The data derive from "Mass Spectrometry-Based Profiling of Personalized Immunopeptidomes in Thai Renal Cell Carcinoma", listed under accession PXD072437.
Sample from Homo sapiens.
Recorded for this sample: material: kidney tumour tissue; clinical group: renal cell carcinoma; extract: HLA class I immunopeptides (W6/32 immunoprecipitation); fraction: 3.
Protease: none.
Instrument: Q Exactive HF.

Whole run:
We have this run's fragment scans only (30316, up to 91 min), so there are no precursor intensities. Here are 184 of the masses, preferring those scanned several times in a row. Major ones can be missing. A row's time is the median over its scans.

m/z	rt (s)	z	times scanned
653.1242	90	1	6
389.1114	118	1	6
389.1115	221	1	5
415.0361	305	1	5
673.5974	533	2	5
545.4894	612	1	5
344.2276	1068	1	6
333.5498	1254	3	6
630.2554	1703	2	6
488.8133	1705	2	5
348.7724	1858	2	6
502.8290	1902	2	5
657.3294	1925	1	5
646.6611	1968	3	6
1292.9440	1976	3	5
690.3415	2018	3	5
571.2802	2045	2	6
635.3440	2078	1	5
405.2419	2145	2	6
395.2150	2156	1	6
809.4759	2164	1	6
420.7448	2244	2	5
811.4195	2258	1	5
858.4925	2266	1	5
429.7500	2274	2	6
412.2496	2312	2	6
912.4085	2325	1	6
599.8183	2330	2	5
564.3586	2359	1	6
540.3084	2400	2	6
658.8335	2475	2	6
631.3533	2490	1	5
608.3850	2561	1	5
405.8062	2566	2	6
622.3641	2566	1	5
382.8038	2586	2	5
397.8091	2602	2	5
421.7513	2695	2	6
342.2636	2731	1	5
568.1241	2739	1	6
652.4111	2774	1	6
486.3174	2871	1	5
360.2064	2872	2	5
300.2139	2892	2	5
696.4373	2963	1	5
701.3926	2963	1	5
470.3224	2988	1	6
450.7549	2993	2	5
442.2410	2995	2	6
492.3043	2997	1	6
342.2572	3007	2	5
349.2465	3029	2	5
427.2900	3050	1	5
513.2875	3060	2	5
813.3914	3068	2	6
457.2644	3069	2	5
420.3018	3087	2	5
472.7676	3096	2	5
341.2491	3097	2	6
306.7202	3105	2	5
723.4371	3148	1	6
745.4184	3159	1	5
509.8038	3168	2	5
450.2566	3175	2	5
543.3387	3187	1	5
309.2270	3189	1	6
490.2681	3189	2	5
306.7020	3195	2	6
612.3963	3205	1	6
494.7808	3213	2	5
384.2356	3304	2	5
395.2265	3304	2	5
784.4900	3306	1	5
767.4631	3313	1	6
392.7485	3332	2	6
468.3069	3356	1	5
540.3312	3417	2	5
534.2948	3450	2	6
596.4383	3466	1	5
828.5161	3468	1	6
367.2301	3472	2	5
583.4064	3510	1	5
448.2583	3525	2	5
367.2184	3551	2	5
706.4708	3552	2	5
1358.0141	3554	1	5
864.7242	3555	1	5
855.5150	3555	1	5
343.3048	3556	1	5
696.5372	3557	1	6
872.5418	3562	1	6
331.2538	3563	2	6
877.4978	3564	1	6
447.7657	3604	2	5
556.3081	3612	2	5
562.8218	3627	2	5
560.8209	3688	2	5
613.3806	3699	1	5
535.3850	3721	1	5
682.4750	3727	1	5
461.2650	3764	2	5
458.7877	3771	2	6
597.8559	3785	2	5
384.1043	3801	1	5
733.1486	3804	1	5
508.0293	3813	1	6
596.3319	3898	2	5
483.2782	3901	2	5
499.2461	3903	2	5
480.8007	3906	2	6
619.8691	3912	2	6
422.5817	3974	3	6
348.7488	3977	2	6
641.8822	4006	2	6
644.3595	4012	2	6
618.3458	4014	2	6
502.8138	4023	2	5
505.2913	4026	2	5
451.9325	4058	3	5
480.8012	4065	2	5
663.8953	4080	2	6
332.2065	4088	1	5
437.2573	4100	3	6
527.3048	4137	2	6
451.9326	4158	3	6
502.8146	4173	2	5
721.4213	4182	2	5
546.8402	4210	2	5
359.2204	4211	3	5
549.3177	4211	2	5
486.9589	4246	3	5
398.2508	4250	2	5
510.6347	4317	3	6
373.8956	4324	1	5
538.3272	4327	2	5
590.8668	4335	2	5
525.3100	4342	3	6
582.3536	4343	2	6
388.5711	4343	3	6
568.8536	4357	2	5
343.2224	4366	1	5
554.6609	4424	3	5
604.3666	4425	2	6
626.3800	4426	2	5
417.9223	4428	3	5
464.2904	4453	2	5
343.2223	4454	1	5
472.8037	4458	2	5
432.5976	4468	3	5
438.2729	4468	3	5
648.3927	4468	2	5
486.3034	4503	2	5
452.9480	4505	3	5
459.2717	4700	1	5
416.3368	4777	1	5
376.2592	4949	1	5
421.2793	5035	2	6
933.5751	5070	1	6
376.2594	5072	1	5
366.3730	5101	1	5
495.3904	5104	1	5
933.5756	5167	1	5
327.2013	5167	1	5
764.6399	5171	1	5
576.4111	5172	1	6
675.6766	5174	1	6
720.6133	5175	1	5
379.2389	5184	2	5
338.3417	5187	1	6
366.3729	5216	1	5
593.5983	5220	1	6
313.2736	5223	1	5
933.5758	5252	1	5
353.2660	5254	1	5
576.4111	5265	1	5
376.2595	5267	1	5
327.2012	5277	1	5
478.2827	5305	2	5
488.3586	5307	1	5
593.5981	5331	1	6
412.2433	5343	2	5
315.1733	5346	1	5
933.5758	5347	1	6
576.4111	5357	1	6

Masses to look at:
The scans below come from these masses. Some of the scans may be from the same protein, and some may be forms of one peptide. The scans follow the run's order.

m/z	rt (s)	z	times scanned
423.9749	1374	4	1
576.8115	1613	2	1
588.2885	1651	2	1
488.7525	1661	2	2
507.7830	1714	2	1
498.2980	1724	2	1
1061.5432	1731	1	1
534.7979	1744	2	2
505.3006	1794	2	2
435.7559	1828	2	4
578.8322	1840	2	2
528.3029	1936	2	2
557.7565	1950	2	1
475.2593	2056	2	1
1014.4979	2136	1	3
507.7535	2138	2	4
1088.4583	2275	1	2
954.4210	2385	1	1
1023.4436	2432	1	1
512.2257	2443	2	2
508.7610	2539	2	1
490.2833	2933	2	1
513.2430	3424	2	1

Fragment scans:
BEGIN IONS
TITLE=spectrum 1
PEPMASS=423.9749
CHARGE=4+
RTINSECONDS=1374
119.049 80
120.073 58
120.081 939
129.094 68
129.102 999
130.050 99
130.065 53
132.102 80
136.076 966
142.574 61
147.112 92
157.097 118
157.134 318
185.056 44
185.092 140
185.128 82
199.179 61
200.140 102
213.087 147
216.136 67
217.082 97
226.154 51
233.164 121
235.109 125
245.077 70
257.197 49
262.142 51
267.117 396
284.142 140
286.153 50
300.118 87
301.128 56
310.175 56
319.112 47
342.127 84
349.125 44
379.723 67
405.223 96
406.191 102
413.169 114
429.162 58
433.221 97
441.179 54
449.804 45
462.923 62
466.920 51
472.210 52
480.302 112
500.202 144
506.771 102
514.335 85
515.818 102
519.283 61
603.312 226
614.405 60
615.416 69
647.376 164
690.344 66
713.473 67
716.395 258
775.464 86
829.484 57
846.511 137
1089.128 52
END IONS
Peak annotations: 136.076: Y immonium, 157.097: a2, 185.092: b2, 262.142: y2, 300.118: b3, 379.723: y7-NH3^2+, 406.191: y4, 413.169: internal-PDEA, 429.162: b4, 480.302: y9^2+, 500.202: b5, 515.818: y10^2+, 519.283: y5, 647.376: y6, 775.464: y7, 829.484: y8-NH3, 846.511: y8
Match: SPDEAYAIAKKLGSKD, 99%

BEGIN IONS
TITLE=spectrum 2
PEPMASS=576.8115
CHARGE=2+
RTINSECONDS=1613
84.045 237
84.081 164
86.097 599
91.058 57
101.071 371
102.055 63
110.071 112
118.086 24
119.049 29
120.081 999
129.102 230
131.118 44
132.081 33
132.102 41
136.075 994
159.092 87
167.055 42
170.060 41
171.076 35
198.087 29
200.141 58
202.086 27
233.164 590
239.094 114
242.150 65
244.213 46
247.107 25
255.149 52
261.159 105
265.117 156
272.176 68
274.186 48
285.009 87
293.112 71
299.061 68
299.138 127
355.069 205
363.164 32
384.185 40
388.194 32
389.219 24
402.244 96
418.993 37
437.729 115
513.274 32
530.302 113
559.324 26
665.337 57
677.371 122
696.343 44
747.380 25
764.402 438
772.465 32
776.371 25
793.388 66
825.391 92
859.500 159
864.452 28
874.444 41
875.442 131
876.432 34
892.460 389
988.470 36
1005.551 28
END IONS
Peak annotations: 84.045: Q-NH3 immonium, 86.097: L/I immonium, 101.071: Q immonium, 118.086: y1, 120.081: F immonium, 233.164: a2, 242.150: internal-LQ, 261.159: b2, 274.186: y2, 363.164: internal-QSF, 389.219: b3, 402.244: y3, 437.729: y7-H2O^2+, 513.274: y4-NH3, 530.302: y4, 677.371: y5, 747.380: y6-NH3, 764.402: y6, 874.444: y7-H2O, 875.442: y7-NH3, 892.460: y7, 1005.551: y8
Match: FLQSFQQRV, 99%

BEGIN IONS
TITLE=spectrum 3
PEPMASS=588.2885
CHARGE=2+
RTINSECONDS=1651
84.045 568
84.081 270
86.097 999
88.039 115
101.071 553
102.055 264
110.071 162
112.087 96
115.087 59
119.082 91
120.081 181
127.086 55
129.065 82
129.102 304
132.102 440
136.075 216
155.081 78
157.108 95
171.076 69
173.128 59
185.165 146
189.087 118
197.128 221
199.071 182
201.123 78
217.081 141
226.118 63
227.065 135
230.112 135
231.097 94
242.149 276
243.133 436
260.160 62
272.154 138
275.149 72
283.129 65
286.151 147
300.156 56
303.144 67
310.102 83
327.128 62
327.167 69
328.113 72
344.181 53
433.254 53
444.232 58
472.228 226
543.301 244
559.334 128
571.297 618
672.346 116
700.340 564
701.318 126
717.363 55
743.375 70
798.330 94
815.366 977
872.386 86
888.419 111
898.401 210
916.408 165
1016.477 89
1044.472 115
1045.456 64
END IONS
Peak annotations: 84.045: E-H2O immonium, 86.097: L/I immonium, 88.039: D immonium, 101.071: Q immonium, 102.055: E immonium, 112.087: R-NH3 immonium, 132.102: y1, 189.087: internal-DT-CO, 199.071: internal-DT-H2O, 217.081: internal-DT, 230.112: internal-TQ, 242.149: y2-H2O, 243.133: y2-NH3, 260.160: y2, 286.151: b2, 344.181: y3-NH3, 444.232: a3, 472.228: b3, 543.301: a4, 571.297: b4, 672.346: a5, 700.340: b5, 815.366: b6, 888.419: a7, 898.401: b7-H2O, 916.408: b7, 1016.477: a8, 1044.472: b8
Match: REWVEDTQL, 99%

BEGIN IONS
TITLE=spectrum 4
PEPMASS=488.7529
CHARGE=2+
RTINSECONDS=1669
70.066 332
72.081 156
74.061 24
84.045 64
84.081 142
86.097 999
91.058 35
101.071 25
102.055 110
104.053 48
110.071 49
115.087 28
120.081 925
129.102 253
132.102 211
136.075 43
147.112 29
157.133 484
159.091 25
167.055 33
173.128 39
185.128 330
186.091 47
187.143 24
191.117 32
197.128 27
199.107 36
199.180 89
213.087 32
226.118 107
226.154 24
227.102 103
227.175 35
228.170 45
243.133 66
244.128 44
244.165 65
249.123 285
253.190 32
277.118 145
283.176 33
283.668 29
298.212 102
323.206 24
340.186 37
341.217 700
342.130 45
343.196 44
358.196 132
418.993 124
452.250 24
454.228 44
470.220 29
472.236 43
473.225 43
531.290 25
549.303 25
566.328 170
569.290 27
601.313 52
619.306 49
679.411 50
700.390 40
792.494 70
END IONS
Peak annotations: 70.066: P immonium, 72.081: V immonium, 84.045: E-H2O immonium, 84.081: K-NH3 immonium, 86.097: L/I immonium, 102.055: E immonium, 120.081: F immonium, 132.102: y1, 199.107: internal-PE-CO, 213.087: internal-DP, 227.102: internal-PE, 228.170: internal-VK, 243.133: y2-H2O, 244.128: b4-NH3^2+, 249.123: a2, 277.118: b2, 340.186: y3-H2O, 342.130: internal-DPE, 343.196: internal-VKD, 358.196: y3, 470.220: internal-KDPE, 472.236: internal-EVKD, 473.225: y4, 601.313: y5, 619.306: b5, 700.390: y6
Match: FEVKDPEL, 99%

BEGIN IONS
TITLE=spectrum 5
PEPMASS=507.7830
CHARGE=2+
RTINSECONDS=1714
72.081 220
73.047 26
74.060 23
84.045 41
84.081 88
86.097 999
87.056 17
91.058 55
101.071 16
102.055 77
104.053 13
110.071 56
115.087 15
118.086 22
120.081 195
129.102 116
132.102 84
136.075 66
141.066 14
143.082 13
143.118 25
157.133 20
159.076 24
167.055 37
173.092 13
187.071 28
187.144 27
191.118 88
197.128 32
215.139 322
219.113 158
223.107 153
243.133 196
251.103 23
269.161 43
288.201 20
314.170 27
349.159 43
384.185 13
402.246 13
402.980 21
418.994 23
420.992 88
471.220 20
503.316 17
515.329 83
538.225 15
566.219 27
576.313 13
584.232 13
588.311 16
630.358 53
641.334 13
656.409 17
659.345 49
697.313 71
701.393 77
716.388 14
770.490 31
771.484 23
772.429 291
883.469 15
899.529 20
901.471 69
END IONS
Peak annotations: 84.045: E-H2O immonium, 86.097: L/I immonium, 87.056: N immonium, 102.055: E immonium, 115.087: internal-AA-CO, 132.102: y1, 143.082: internal-AA, 159.076: internal-AD-CO, 187.071: internal-AD, 215.139: a2, 243.133: b2, 288.201: y2, 314.170: b3, 515.329: y4, 630.358: y5, 701.393: y6, 772.429: y7, 883.469: b8, 901.471: y8
Match: LEAADNLRL, 98%

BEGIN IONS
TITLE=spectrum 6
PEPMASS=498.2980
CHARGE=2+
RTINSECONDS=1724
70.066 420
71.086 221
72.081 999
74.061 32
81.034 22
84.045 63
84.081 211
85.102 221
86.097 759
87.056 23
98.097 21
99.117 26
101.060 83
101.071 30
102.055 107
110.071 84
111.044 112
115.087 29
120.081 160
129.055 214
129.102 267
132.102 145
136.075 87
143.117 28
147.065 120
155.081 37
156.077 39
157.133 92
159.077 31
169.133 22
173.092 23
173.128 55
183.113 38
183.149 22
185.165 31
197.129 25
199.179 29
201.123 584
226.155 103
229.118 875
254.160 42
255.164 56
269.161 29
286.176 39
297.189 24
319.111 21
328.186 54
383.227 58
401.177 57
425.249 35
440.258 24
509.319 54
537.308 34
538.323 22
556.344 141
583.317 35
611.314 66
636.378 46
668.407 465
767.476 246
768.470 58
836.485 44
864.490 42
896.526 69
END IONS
Peak annotations: 70.066: P immonium, 72.081: V immonium, 84.045: E-H2O immonium, 86.097: L/I immonium, 102.055: E immonium, 132.102: y1, 169.133: internal-VP-CO, 197.129: internal-VP, 201.123: a2, 229.118: b2, 254.160: internal-PR, 328.186: b3, 440.258: internal-VPRS, 668.407: y6, 767.476: y7, 864.490: b8
Match: VEVPRSPVL, 99%

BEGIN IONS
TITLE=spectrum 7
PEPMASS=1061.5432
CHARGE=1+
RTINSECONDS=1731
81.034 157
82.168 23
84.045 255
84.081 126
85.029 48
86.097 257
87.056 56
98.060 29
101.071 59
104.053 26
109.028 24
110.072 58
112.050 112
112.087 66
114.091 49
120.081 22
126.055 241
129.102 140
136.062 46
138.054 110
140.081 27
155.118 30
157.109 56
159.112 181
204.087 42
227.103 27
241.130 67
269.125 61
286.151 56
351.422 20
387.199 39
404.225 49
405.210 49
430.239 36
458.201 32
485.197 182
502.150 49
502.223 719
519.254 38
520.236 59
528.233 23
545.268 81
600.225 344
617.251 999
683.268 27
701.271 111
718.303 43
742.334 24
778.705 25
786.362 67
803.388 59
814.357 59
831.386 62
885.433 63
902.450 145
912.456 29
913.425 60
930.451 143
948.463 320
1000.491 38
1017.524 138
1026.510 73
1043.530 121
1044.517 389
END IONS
Peak annotations: 84.045: E-H2O immonium, 86.097: L/I immonium, 112.087: R-NH3 immonium, 114.091: y1-H2O, 286.151: b2, 387.199: b3, 485.197: b4-NH3, 502.223: b4, 600.225: b5-NH3, 617.251: b5, 701.271: b6-NH3, 718.303: b6, 803.388: a7, 814.357: b7-NH3, 831.386: b7, 912.456: b8-H2O, 913.425: b8-NH3, 930.451: b8, 1043.530: parent-H2O, 1044.517: parent-NH3
Match: RETDDTLVL, 99%

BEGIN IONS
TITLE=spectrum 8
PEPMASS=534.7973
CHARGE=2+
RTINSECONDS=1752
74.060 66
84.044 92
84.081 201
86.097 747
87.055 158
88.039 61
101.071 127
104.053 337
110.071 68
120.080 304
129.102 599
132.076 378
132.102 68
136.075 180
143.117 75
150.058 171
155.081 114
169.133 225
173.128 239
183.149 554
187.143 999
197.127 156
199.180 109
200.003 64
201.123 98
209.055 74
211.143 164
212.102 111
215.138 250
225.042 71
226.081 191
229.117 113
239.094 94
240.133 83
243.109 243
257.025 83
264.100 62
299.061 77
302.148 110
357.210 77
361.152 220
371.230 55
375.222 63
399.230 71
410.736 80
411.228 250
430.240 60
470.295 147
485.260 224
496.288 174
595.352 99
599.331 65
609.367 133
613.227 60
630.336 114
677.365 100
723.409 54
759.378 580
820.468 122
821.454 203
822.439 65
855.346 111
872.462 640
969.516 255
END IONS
Peak annotations: 84.044: E-H2O immonium, 86.097: L/I immonium, 87.055: N immonium, 104.053: M immonium, 150.058: y1, 169.133: a2, 197.127: b2, 264.100: y2, 361.152: y3, 399.230: internal-IER, 485.260: y8^2+, 496.288: internal-PIER, 595.352: b5, 609.367: internal-PIERI, 630.336: y5, 759.378: y6, 872.462: y7, 969.516: y8
Match: VPIERIPNM, 99%

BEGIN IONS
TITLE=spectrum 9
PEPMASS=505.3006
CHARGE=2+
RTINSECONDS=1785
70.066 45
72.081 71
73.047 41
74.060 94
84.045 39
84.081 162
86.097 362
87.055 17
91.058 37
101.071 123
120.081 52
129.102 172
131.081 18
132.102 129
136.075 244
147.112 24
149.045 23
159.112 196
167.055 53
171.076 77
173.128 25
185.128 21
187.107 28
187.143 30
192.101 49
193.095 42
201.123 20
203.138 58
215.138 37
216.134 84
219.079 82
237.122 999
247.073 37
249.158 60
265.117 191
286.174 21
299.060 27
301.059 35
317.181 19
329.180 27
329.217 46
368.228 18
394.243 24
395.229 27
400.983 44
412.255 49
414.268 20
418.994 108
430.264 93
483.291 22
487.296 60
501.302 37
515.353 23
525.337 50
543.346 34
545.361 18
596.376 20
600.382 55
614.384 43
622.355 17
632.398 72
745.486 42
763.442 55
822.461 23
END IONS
Peak annotations: 74.060: a1, 84.081: K-NH3 immonium, 86.097: L/I immonium, 132.102: y1, 136.075: Y immonium, 173.128: internal-IS-CO, 185.128: y2-H2O, 187.143: internal-TI-CO, 201.123: internal-IS, 203.138: y2, 215.138: internal-TI, 216.134: internal-SK, 237.122: a2, 265.117: b2, 286.174: internal-TIA, 317.181: internal-SKT, 329.217: internal-ISK, 395.229: b7-H2O^2+, 414.268: internal-KTIA, 430.264: internal-ISKT, 545.361: y5, 614.384: y6-H2O, 632.398: y6, 745.486: y7
Match: TYISKTIAL, 95%; else TYIKLSTAI, 5%
Another sequence also explains some of the peaks.

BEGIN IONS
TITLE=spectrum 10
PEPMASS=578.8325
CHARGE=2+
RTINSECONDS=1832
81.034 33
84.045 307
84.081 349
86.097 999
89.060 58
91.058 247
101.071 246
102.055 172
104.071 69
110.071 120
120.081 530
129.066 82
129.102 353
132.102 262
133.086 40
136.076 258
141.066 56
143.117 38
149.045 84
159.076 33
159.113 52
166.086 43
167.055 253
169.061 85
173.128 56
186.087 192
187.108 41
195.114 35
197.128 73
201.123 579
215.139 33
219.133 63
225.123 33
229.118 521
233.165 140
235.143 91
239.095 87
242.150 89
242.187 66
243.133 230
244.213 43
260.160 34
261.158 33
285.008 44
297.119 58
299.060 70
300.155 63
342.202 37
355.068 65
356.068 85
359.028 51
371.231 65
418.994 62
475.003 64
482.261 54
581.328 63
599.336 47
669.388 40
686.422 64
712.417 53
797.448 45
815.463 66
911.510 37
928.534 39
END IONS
Peak annotations: 84.045: E-H2O immonium, 84.081: K-NH3 immonium, 86.097: L/I immonium, 101.071: Q immonium, 102.055: E immonium, 132.102: y1, 201.123: a2, 229.118: b2, 242.150: y2-H2O, 243.133: y2-NH3, 260.160: y2, 300.155: y3-NH3, 342.202: b3, 371.231: internal-EIK, 581.328: b5-H2O, 599.336: b5, 712.417: b6, 797.448: y7-H2O, 815.463: y7, 911.510: y8-NH3, 928.534: y8
Match: VEIKELQGQL, 99%

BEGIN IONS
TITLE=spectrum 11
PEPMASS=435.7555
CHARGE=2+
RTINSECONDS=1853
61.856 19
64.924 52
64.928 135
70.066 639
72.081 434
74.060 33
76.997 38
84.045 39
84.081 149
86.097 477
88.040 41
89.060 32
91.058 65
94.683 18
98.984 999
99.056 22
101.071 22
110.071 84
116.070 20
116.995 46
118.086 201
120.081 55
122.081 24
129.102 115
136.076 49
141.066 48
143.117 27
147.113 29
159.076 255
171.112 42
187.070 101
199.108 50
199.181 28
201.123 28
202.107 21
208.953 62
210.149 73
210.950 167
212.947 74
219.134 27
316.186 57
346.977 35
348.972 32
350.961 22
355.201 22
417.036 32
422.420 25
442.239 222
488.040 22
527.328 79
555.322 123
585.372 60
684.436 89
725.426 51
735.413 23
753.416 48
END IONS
Peak annotations: 70.066: P immonium, 72.081: V immonium, 74.060: T immonium, 86.097: L/I immonium, 88.040: a1, 118.086: y1, 143.117: internal-AV-CO, 159.076: a2, 171.112: internal-AV, 187.070: b2, 199.108: internal-PT, 201.123: y2-H2O, 219.134: y2, 316.186: y3, 442.239: b4, 527.328: a5, 555.322: b5, 585.372: y5, 684.436: y6, 725.426: a7, 735.413: b7-H2O, 753.416: b7
Match: DAVRIPTV, 99%

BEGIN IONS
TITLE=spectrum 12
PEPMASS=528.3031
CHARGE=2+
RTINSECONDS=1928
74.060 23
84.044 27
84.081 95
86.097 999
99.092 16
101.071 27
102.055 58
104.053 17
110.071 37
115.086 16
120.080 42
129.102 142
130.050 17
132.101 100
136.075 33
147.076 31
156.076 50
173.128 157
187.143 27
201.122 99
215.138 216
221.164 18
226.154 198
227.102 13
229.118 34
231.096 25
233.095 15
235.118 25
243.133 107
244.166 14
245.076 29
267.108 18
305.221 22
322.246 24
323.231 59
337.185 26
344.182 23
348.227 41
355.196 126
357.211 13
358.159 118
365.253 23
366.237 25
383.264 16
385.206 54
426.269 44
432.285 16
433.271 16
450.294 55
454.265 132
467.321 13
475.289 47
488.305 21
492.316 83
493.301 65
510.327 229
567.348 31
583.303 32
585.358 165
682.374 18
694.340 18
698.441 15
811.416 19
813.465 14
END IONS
Peak annotations: 84.044: E-H2O immonium, 84.081: K-NH3 immonium, 86.097: L/I immonium, 102.055: E immonium, 132.101: y1, 201.122: internal-DI-CO, 215.138: a2, 226.154: internal-PK, 229.118: internal-DI, 243.133: b2, 245.076: internal-ED, 337.185: internal-PKE-H2O, 355.196: internal-PKE, 357.211: internal-KEV, 358.159: b3, 454.265: internal-DIPK, 488.305: y4, 567.348: y5-H2O, 585.358: y5, 698.441: y6, 813.465: y7
Match: IEDIPKEVL, 95%; else LEDLPVGTVI, 5%
Another sequence also explains some of the peaks.

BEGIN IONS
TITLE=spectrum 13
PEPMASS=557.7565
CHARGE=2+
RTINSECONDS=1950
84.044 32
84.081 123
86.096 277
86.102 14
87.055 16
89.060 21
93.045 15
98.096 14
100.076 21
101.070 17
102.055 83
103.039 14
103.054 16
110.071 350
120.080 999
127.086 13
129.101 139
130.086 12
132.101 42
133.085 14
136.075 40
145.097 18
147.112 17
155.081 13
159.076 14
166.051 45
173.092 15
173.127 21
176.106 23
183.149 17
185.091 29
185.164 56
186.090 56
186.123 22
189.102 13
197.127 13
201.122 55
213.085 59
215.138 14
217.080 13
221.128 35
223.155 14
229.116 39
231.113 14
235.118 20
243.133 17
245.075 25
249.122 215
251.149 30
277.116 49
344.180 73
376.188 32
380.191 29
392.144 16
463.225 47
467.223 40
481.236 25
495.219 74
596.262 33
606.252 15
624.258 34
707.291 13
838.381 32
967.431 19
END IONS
Peak annotations: 84.044: E-H2O immonium, 86.096: L/I immonium, 102.055: E immonium, 110.071: H immonium, 120.080: F immonium, 132.101: y1, 185.091: internal-PD-CO, 213.085: internal-PD, 215.138: internal-EL-CO, 217.080: internal-ED-CO, 223.155: internal-LH-CO, 229.116: y2-H2O, 235.118: internal-HP, 243.133: internal-EL, 245.075: internal-ED, 249.122: a2, 251.149: internal-LH, 277.116: b2, 344.180: y3, 380.191: internal-ELH, 392.144: b3, 463.225: y4-H2O, 481.236: y4, 495.219: internal-DELH, 838.381: y7, 967.431: y8
Match: FEDELHPDL, 99%

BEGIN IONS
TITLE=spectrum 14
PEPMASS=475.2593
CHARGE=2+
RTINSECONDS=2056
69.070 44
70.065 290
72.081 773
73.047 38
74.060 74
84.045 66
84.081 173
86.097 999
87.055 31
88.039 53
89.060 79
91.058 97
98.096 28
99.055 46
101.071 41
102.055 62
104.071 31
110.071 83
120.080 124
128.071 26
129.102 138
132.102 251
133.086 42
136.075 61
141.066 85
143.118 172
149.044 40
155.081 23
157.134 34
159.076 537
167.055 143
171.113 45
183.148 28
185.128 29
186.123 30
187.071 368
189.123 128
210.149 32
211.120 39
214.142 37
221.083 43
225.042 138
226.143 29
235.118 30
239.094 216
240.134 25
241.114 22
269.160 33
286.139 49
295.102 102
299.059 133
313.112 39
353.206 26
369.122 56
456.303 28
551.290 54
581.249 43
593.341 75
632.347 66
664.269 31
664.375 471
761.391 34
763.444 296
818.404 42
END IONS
Peak annotations: 72.081: V immonium, 74.060: T immonium, 86.097: L/I immonium, 88.039: a1, 120.080: F immonium, 132.102: y1, 159.076: a2, 171.113: y2-H2O, 187.071: b2, 189.123: y2, 286.139: b3, 593.341: y5, 664.375: y6, 761.391: b7, 763.444: y7
Match: DAVARFTGI, 99%

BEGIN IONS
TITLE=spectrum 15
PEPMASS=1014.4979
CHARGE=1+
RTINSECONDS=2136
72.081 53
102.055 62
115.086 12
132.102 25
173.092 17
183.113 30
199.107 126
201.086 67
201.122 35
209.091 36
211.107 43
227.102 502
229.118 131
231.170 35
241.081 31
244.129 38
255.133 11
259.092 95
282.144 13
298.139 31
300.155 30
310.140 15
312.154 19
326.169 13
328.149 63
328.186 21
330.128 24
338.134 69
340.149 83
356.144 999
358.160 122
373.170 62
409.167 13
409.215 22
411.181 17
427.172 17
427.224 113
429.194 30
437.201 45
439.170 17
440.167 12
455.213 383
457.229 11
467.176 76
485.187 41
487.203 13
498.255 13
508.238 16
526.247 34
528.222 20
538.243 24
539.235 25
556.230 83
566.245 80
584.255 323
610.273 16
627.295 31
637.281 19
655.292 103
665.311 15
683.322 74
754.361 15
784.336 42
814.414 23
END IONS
Peak annotations: 72.081: V immonium, 102.055: a1, 132.102: y1, 173.092: internal-EA-CO, 199.107: internal-EP-CO, 201.086: internal-EA, 201.122: internal-VE-CO, 209.091: internal-EP-H2O, 211.107: internal-VE-H2O, 227.102: internal-EP, 229.118: internal-VE, 231.170: y2, 259.092: b2, 282.144: internal-EAV-H2O, 300.155: internal-EAV, 326.169: internal-EPV, 328.149: a3, 330.128: internal-EEA, 340.149: internal-VEE-H2O, 356.144: b3, 358.160: internal-VEE, 429.194: internal-VEEA, 437.201: b4-H2O, 455.213: b4, 526.247: internal-PVEEA, 566.245: b5-H2O, 584.255: b5, 784.336: b7
Match: EEPVEEAVI, 75%; else EEPVEAEVI, 25%
Two adjacent residues could be the other way round.

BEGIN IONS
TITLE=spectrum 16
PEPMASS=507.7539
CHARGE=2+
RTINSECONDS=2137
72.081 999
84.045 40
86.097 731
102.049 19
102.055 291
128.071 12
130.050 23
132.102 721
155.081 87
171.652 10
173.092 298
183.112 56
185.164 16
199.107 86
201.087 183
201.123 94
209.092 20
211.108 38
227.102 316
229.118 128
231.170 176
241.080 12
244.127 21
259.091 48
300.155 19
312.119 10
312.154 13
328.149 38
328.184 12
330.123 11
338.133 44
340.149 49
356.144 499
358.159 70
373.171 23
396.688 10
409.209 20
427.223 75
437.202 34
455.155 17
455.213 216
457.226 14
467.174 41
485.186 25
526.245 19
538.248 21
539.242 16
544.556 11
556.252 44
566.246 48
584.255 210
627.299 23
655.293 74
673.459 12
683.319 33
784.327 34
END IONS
Peak annotations: 72.081: V immonium, 84.045: E-H2O immonium, 86.097: L/I immonium, 102.055: a1, 132.102: y1, 173.092: internal-EA-CO, 199.107: internal-EP-CO, 201.087: internal-EA, 201.123: internal-VE-CO, 209.092: internal-EP-H2O, 211.108: internal-VE-H2O, 227.102: internal-EP, 229.118: internal-VE, 231.170: y2, 241.080: b2-H2O, 259.091: b2, 300.155: internal-EAV, 328.149: a3, 338.133: b3-H2O, 340.149: internal-VEE-H2O, 356.144: b3, 358.159: internal-VEE, 437.202: b4-H2O, 455.213: b4, 566.246: b5-H2O, 584.255: b5, 784.327: b7
Match: EEPVEEAVI, 95%; else EEPVEAEVI, 5%
Two adjacent residues could be the other way round.

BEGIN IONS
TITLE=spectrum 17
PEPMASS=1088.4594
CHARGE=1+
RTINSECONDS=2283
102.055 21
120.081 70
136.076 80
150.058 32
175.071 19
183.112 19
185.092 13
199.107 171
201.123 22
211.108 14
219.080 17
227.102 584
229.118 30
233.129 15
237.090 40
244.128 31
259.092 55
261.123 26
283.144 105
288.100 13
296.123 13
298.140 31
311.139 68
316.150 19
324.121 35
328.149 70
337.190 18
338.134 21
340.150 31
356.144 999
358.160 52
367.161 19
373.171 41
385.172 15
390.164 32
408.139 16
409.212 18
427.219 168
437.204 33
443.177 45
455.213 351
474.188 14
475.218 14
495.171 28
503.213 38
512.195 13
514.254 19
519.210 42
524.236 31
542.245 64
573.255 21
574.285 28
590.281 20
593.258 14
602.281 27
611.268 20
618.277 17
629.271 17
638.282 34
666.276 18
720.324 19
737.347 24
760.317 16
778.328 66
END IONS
Peak annotations: 102.055: E immonium, 120.081: F immonium, 136.076: Y immonium, 150.058: y1, 219.080: y2-H2O, 237.090: y2, 283.144: a2, 311.139: b2, 324.121: y3, 638.282: a5, 666.276: b5, 760.317: y7-H2O, 778.328: y7
Match: FYPEEVSSM, 90%

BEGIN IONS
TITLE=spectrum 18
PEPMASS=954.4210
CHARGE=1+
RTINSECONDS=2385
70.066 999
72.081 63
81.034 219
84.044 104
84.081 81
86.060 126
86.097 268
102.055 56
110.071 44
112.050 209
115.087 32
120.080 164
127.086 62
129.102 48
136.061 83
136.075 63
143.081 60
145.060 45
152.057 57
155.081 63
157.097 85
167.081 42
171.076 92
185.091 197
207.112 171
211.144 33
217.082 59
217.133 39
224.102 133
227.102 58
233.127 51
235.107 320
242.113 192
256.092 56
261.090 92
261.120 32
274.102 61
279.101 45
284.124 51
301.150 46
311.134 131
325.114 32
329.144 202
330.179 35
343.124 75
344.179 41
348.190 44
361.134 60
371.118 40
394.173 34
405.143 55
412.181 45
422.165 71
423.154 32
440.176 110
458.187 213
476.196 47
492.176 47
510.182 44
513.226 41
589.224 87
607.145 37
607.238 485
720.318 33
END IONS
Peak annotations: 70.066: P immonium, 84.044: E-H2O immonium, 86.097: L/I immonium, 102.055: E immonium, 120.080: F immonium, 145.060: internal-SG, 157.097: internal-PS-CO, 167.081: internal-PS-H2O, 185.091: internal-PS, 207.112: a2, 211.144: internal-LP, 217.082: internal-SE, 224.102: internal-PSG-H2O, 235.107: b2, 242.113: internal-PSG, 256.092: internal-GSE-H2O, 261.090: y2-H2O, 274.102: internal-GSE, 279.101: y2, 329.144: internal-PSGS, 348.190: b3, 361.134: internal-SGSE, 405.143: y4-H2O, 423.154: y4, 458.187: internal-PSGSE, 492.176: y5-H2O, 510.182: y5, 589.224: y6-H2O, 607.238: y6, 720.318: y7
Match: SFLPSGSEM, 98%

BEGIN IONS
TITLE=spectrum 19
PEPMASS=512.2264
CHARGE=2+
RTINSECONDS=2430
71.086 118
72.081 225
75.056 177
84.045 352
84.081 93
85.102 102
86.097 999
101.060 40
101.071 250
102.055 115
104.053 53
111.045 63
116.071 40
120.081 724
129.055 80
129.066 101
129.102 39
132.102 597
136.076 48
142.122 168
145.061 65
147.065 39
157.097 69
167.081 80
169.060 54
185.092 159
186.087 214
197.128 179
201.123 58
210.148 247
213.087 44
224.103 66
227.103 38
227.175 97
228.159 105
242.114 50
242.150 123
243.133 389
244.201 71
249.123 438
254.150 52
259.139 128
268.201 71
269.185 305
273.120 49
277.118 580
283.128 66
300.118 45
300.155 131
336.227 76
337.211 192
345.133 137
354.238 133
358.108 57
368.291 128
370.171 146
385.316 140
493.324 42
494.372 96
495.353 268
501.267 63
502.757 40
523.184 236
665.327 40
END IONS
Peak annotations: 84.045: E-H2O immonium, 86.097: L/I immonium, 101.071: Q immonium, 102.055: E immonium, 104.053: M immonium, 120.081: F immonium, 132.102: y1, 145.061: internal-SG, 157.097: internal-PS-CO, 167.081: internal-PS-H2O, 185.092: internal-PS, 186.087: internal-GQ, 213.087: internal-DP, 224.103: internal-PSG-H2O, 242.114: internal-PSG, 242.150: y2-H2O, 243.133: y2-NH3, 249.123: a2, 273.120: internal-SGQ, 277.118: b2, 300.118: internal-DPS, 300.155: y3-NH3, 370.171: internal-PSGQ, 501.267: y5, 523.184: b4
Match: FEMDPSGQL, 90%

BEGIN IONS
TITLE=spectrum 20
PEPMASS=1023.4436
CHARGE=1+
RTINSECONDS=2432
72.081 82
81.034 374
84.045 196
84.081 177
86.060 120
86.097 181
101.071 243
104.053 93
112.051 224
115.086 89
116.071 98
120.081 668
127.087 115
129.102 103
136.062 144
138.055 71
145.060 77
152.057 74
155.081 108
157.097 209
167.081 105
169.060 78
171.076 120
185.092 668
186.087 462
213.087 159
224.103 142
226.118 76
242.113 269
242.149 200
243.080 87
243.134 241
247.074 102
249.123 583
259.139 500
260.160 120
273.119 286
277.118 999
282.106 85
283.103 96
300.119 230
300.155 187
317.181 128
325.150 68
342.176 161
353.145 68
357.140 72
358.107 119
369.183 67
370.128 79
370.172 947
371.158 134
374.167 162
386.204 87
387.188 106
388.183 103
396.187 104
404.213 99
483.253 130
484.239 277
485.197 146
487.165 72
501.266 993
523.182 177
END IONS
The same neutral mass as scan 19, in a different charge state and at about the same time. The peaks in common include that scan's b2, b4 and y5.
Peak annotations: 84.045: E-H2O immonium, 86.097: L/I immonium, 101.071: Q immonium, 104.053: M immonium, 120.081: F immonium, 224.103: internal-PSG-H2O, 242.113: internal-PSG, 242.149: y2-H2O, 249.123: a2, 260.160: y2, 273.119: internal-SGQ, 277.118: b2, 282.106: internal-DPS-H2O, 300.119: internal-DPS, 317.181: y3, 357.140: internal-DPSG, 370.172: internal-PSGQ, 386.204: y4-H2O, 387.188: y4-NH3, 404.213: y4, 483.253: y5-H2O, 484.239: y5-NH3, 501.266: y5, 523.182: b4
Match: FEMDPSGQL, 99%

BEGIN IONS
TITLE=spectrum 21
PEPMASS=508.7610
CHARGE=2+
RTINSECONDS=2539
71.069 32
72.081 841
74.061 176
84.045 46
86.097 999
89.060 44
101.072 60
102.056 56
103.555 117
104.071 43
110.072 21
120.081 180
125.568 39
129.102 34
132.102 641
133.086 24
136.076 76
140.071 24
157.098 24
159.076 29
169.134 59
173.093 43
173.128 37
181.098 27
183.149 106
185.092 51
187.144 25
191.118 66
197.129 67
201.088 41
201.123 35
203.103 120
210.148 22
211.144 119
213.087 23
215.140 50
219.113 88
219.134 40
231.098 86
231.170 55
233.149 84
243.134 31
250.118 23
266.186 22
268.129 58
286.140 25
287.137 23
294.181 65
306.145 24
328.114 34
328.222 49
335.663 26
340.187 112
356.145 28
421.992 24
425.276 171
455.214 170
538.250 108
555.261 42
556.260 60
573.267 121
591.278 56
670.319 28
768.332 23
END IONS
Peak annotations: 72.081: V immonium, 74.061: a1, 84.045: E-H2O immonium, 86.097: L/I immonium, 102.056: E immonium, 132.102: y1, 173.128: internal-TV-CO, 183.149: internal-PL-CO, 201.123: internal-TV, 203.103: a2, 211.144: internal-PL, 213.087: b2-H2O, 215.140: internal-LE-CO, 231.098: b2, 231.170: y2, 243.134: internal-LE, 340.187: internal-EPL, 455.214: internal-PLED, 556.260: internal-PLEDT, 768.332: b7-H2O
Match: TEPLEDTVL, 85%; else something else, 15%

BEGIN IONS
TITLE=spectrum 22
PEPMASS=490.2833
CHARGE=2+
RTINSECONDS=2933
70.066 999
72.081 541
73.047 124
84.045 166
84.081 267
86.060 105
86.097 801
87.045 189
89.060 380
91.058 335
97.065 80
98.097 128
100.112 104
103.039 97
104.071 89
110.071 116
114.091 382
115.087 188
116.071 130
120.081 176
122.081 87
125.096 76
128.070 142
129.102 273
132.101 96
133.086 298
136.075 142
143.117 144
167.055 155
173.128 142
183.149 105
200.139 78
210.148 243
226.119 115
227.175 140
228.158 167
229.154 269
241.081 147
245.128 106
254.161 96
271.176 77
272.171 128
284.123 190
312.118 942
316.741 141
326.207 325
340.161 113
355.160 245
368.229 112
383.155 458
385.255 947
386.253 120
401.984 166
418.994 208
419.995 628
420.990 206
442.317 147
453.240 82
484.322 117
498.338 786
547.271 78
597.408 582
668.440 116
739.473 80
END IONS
Peak annotations: 70.066: P immonium, 72.081: V immonium, 84.045: a1, 86.097: L/I immonium, 114.091: y1-H2O, 132.101: y1, 241.081: b2, 254.161: internal-PR, 271.176: y2-NH3, 284.123: a3, 312.118: b3, 355.160: a4, 368.229: y3-NH3, 383.155: b4, 385.255: y3, 498.338: y4, 597.408: y5, 668.440: y6, 739.473: y7
Match: (-17.03)-QEAAVIPRL, 99%

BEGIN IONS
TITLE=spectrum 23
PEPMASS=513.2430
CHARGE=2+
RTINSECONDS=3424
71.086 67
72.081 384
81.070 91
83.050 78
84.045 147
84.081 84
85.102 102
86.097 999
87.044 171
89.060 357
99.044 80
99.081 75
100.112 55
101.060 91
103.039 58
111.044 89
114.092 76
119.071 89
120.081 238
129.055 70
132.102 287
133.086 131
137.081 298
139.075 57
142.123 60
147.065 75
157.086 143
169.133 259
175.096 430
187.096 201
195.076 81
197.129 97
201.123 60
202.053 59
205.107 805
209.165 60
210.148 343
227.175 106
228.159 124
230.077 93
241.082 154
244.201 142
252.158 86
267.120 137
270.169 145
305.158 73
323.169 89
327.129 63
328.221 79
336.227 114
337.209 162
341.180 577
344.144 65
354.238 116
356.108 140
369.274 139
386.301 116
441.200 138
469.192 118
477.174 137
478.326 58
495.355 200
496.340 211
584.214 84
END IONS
Peak annotations: 72.081: V immonium, 84.045: a1, 86.097: L/I immonium, 114.092: y1-H2O, 132.102: y1, 241.082: b2, 327.129: internal-DNP, 328.221: y3, 344.144: internal-DLD, 356.108: b3, 441.200: a4, 469.192: b4, 584.214: b5
Match: (-17.03)-QEDLDNPVL, 99%

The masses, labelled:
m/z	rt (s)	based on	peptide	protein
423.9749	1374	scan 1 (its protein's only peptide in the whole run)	SPDEAYAIAKKLGSKD	SUCLA2 (rests on one peptide)
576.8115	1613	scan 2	FLQSFQQRV	EXOC3L2
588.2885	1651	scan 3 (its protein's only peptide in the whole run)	REWVEDTQL	DNALI1 (rests on one peptide)
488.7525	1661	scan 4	FEVKDPEL	DDX24
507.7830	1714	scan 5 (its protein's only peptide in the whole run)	LEAADNLRL	TRMT112 (rests on one peptide)
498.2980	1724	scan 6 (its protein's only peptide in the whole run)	VEVPRSPVL	AFAP1L1 (rests on one peptide)
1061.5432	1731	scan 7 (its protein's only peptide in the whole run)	RETDDTLVL	DDB1 (rests on one peptide)
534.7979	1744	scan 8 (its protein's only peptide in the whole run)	VPIERIPNM	ZNF354C (rests on one peptide)
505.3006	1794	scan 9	TYISKTIAL	EXOC3L2
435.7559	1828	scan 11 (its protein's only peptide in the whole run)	DAVRIPTV	NHSL3 (rests on one peptide)
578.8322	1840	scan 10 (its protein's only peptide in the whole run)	VEIKELQGQL	IFT74 (rests on one peptide)
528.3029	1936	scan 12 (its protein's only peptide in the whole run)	IEDIPKEVL	CCDC25 (rests on one peptide)
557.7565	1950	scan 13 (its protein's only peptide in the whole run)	FEDELHPDL	PPIL1 (rests on one peptide)
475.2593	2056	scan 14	DAVARFTGI	DDX24
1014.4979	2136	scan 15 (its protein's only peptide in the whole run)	EEPVEEAVI (uncertain)	AMPH, if the peptide is right (rests on one peptide)
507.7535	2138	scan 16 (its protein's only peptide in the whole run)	EEPVEEAVI	AMPH (rests on one peptide)
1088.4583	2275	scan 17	FYPEEVSSM	HSPA8
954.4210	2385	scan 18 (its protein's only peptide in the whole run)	SFLPSGSEM	AP4M1 (rests on one peptide)
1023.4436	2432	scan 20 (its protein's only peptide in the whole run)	FEMDPSGQL	SF3B3 (rests on one peptide)
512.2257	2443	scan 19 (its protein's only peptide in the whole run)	FEMDPSGQL	SF3B3 (rests on one peptide)
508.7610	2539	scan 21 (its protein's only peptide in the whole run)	TEPLEDTVL	POLR1G (rests on one peptide)
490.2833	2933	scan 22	(-17.03)-QEAAVIPRL	JUP
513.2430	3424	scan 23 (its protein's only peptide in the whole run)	(-17.03)-QEDLDNPVL	ANKHD1 (rests on one peptide)

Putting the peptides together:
- Scans 2 and 9: 2 peptides of Exocyst complex component 3-like protein 2 (EXOC3L2, Q2M3D2). These scans cover residues 488-496 and 512-520 of its 802 residues.
- Scans 4 and 14: 2 peptides of ATP-dependent RNA helicase DDX24 (DDX24, Q9GZR7). These scans cover residues 118-125 and 408-416 of its 859 residues.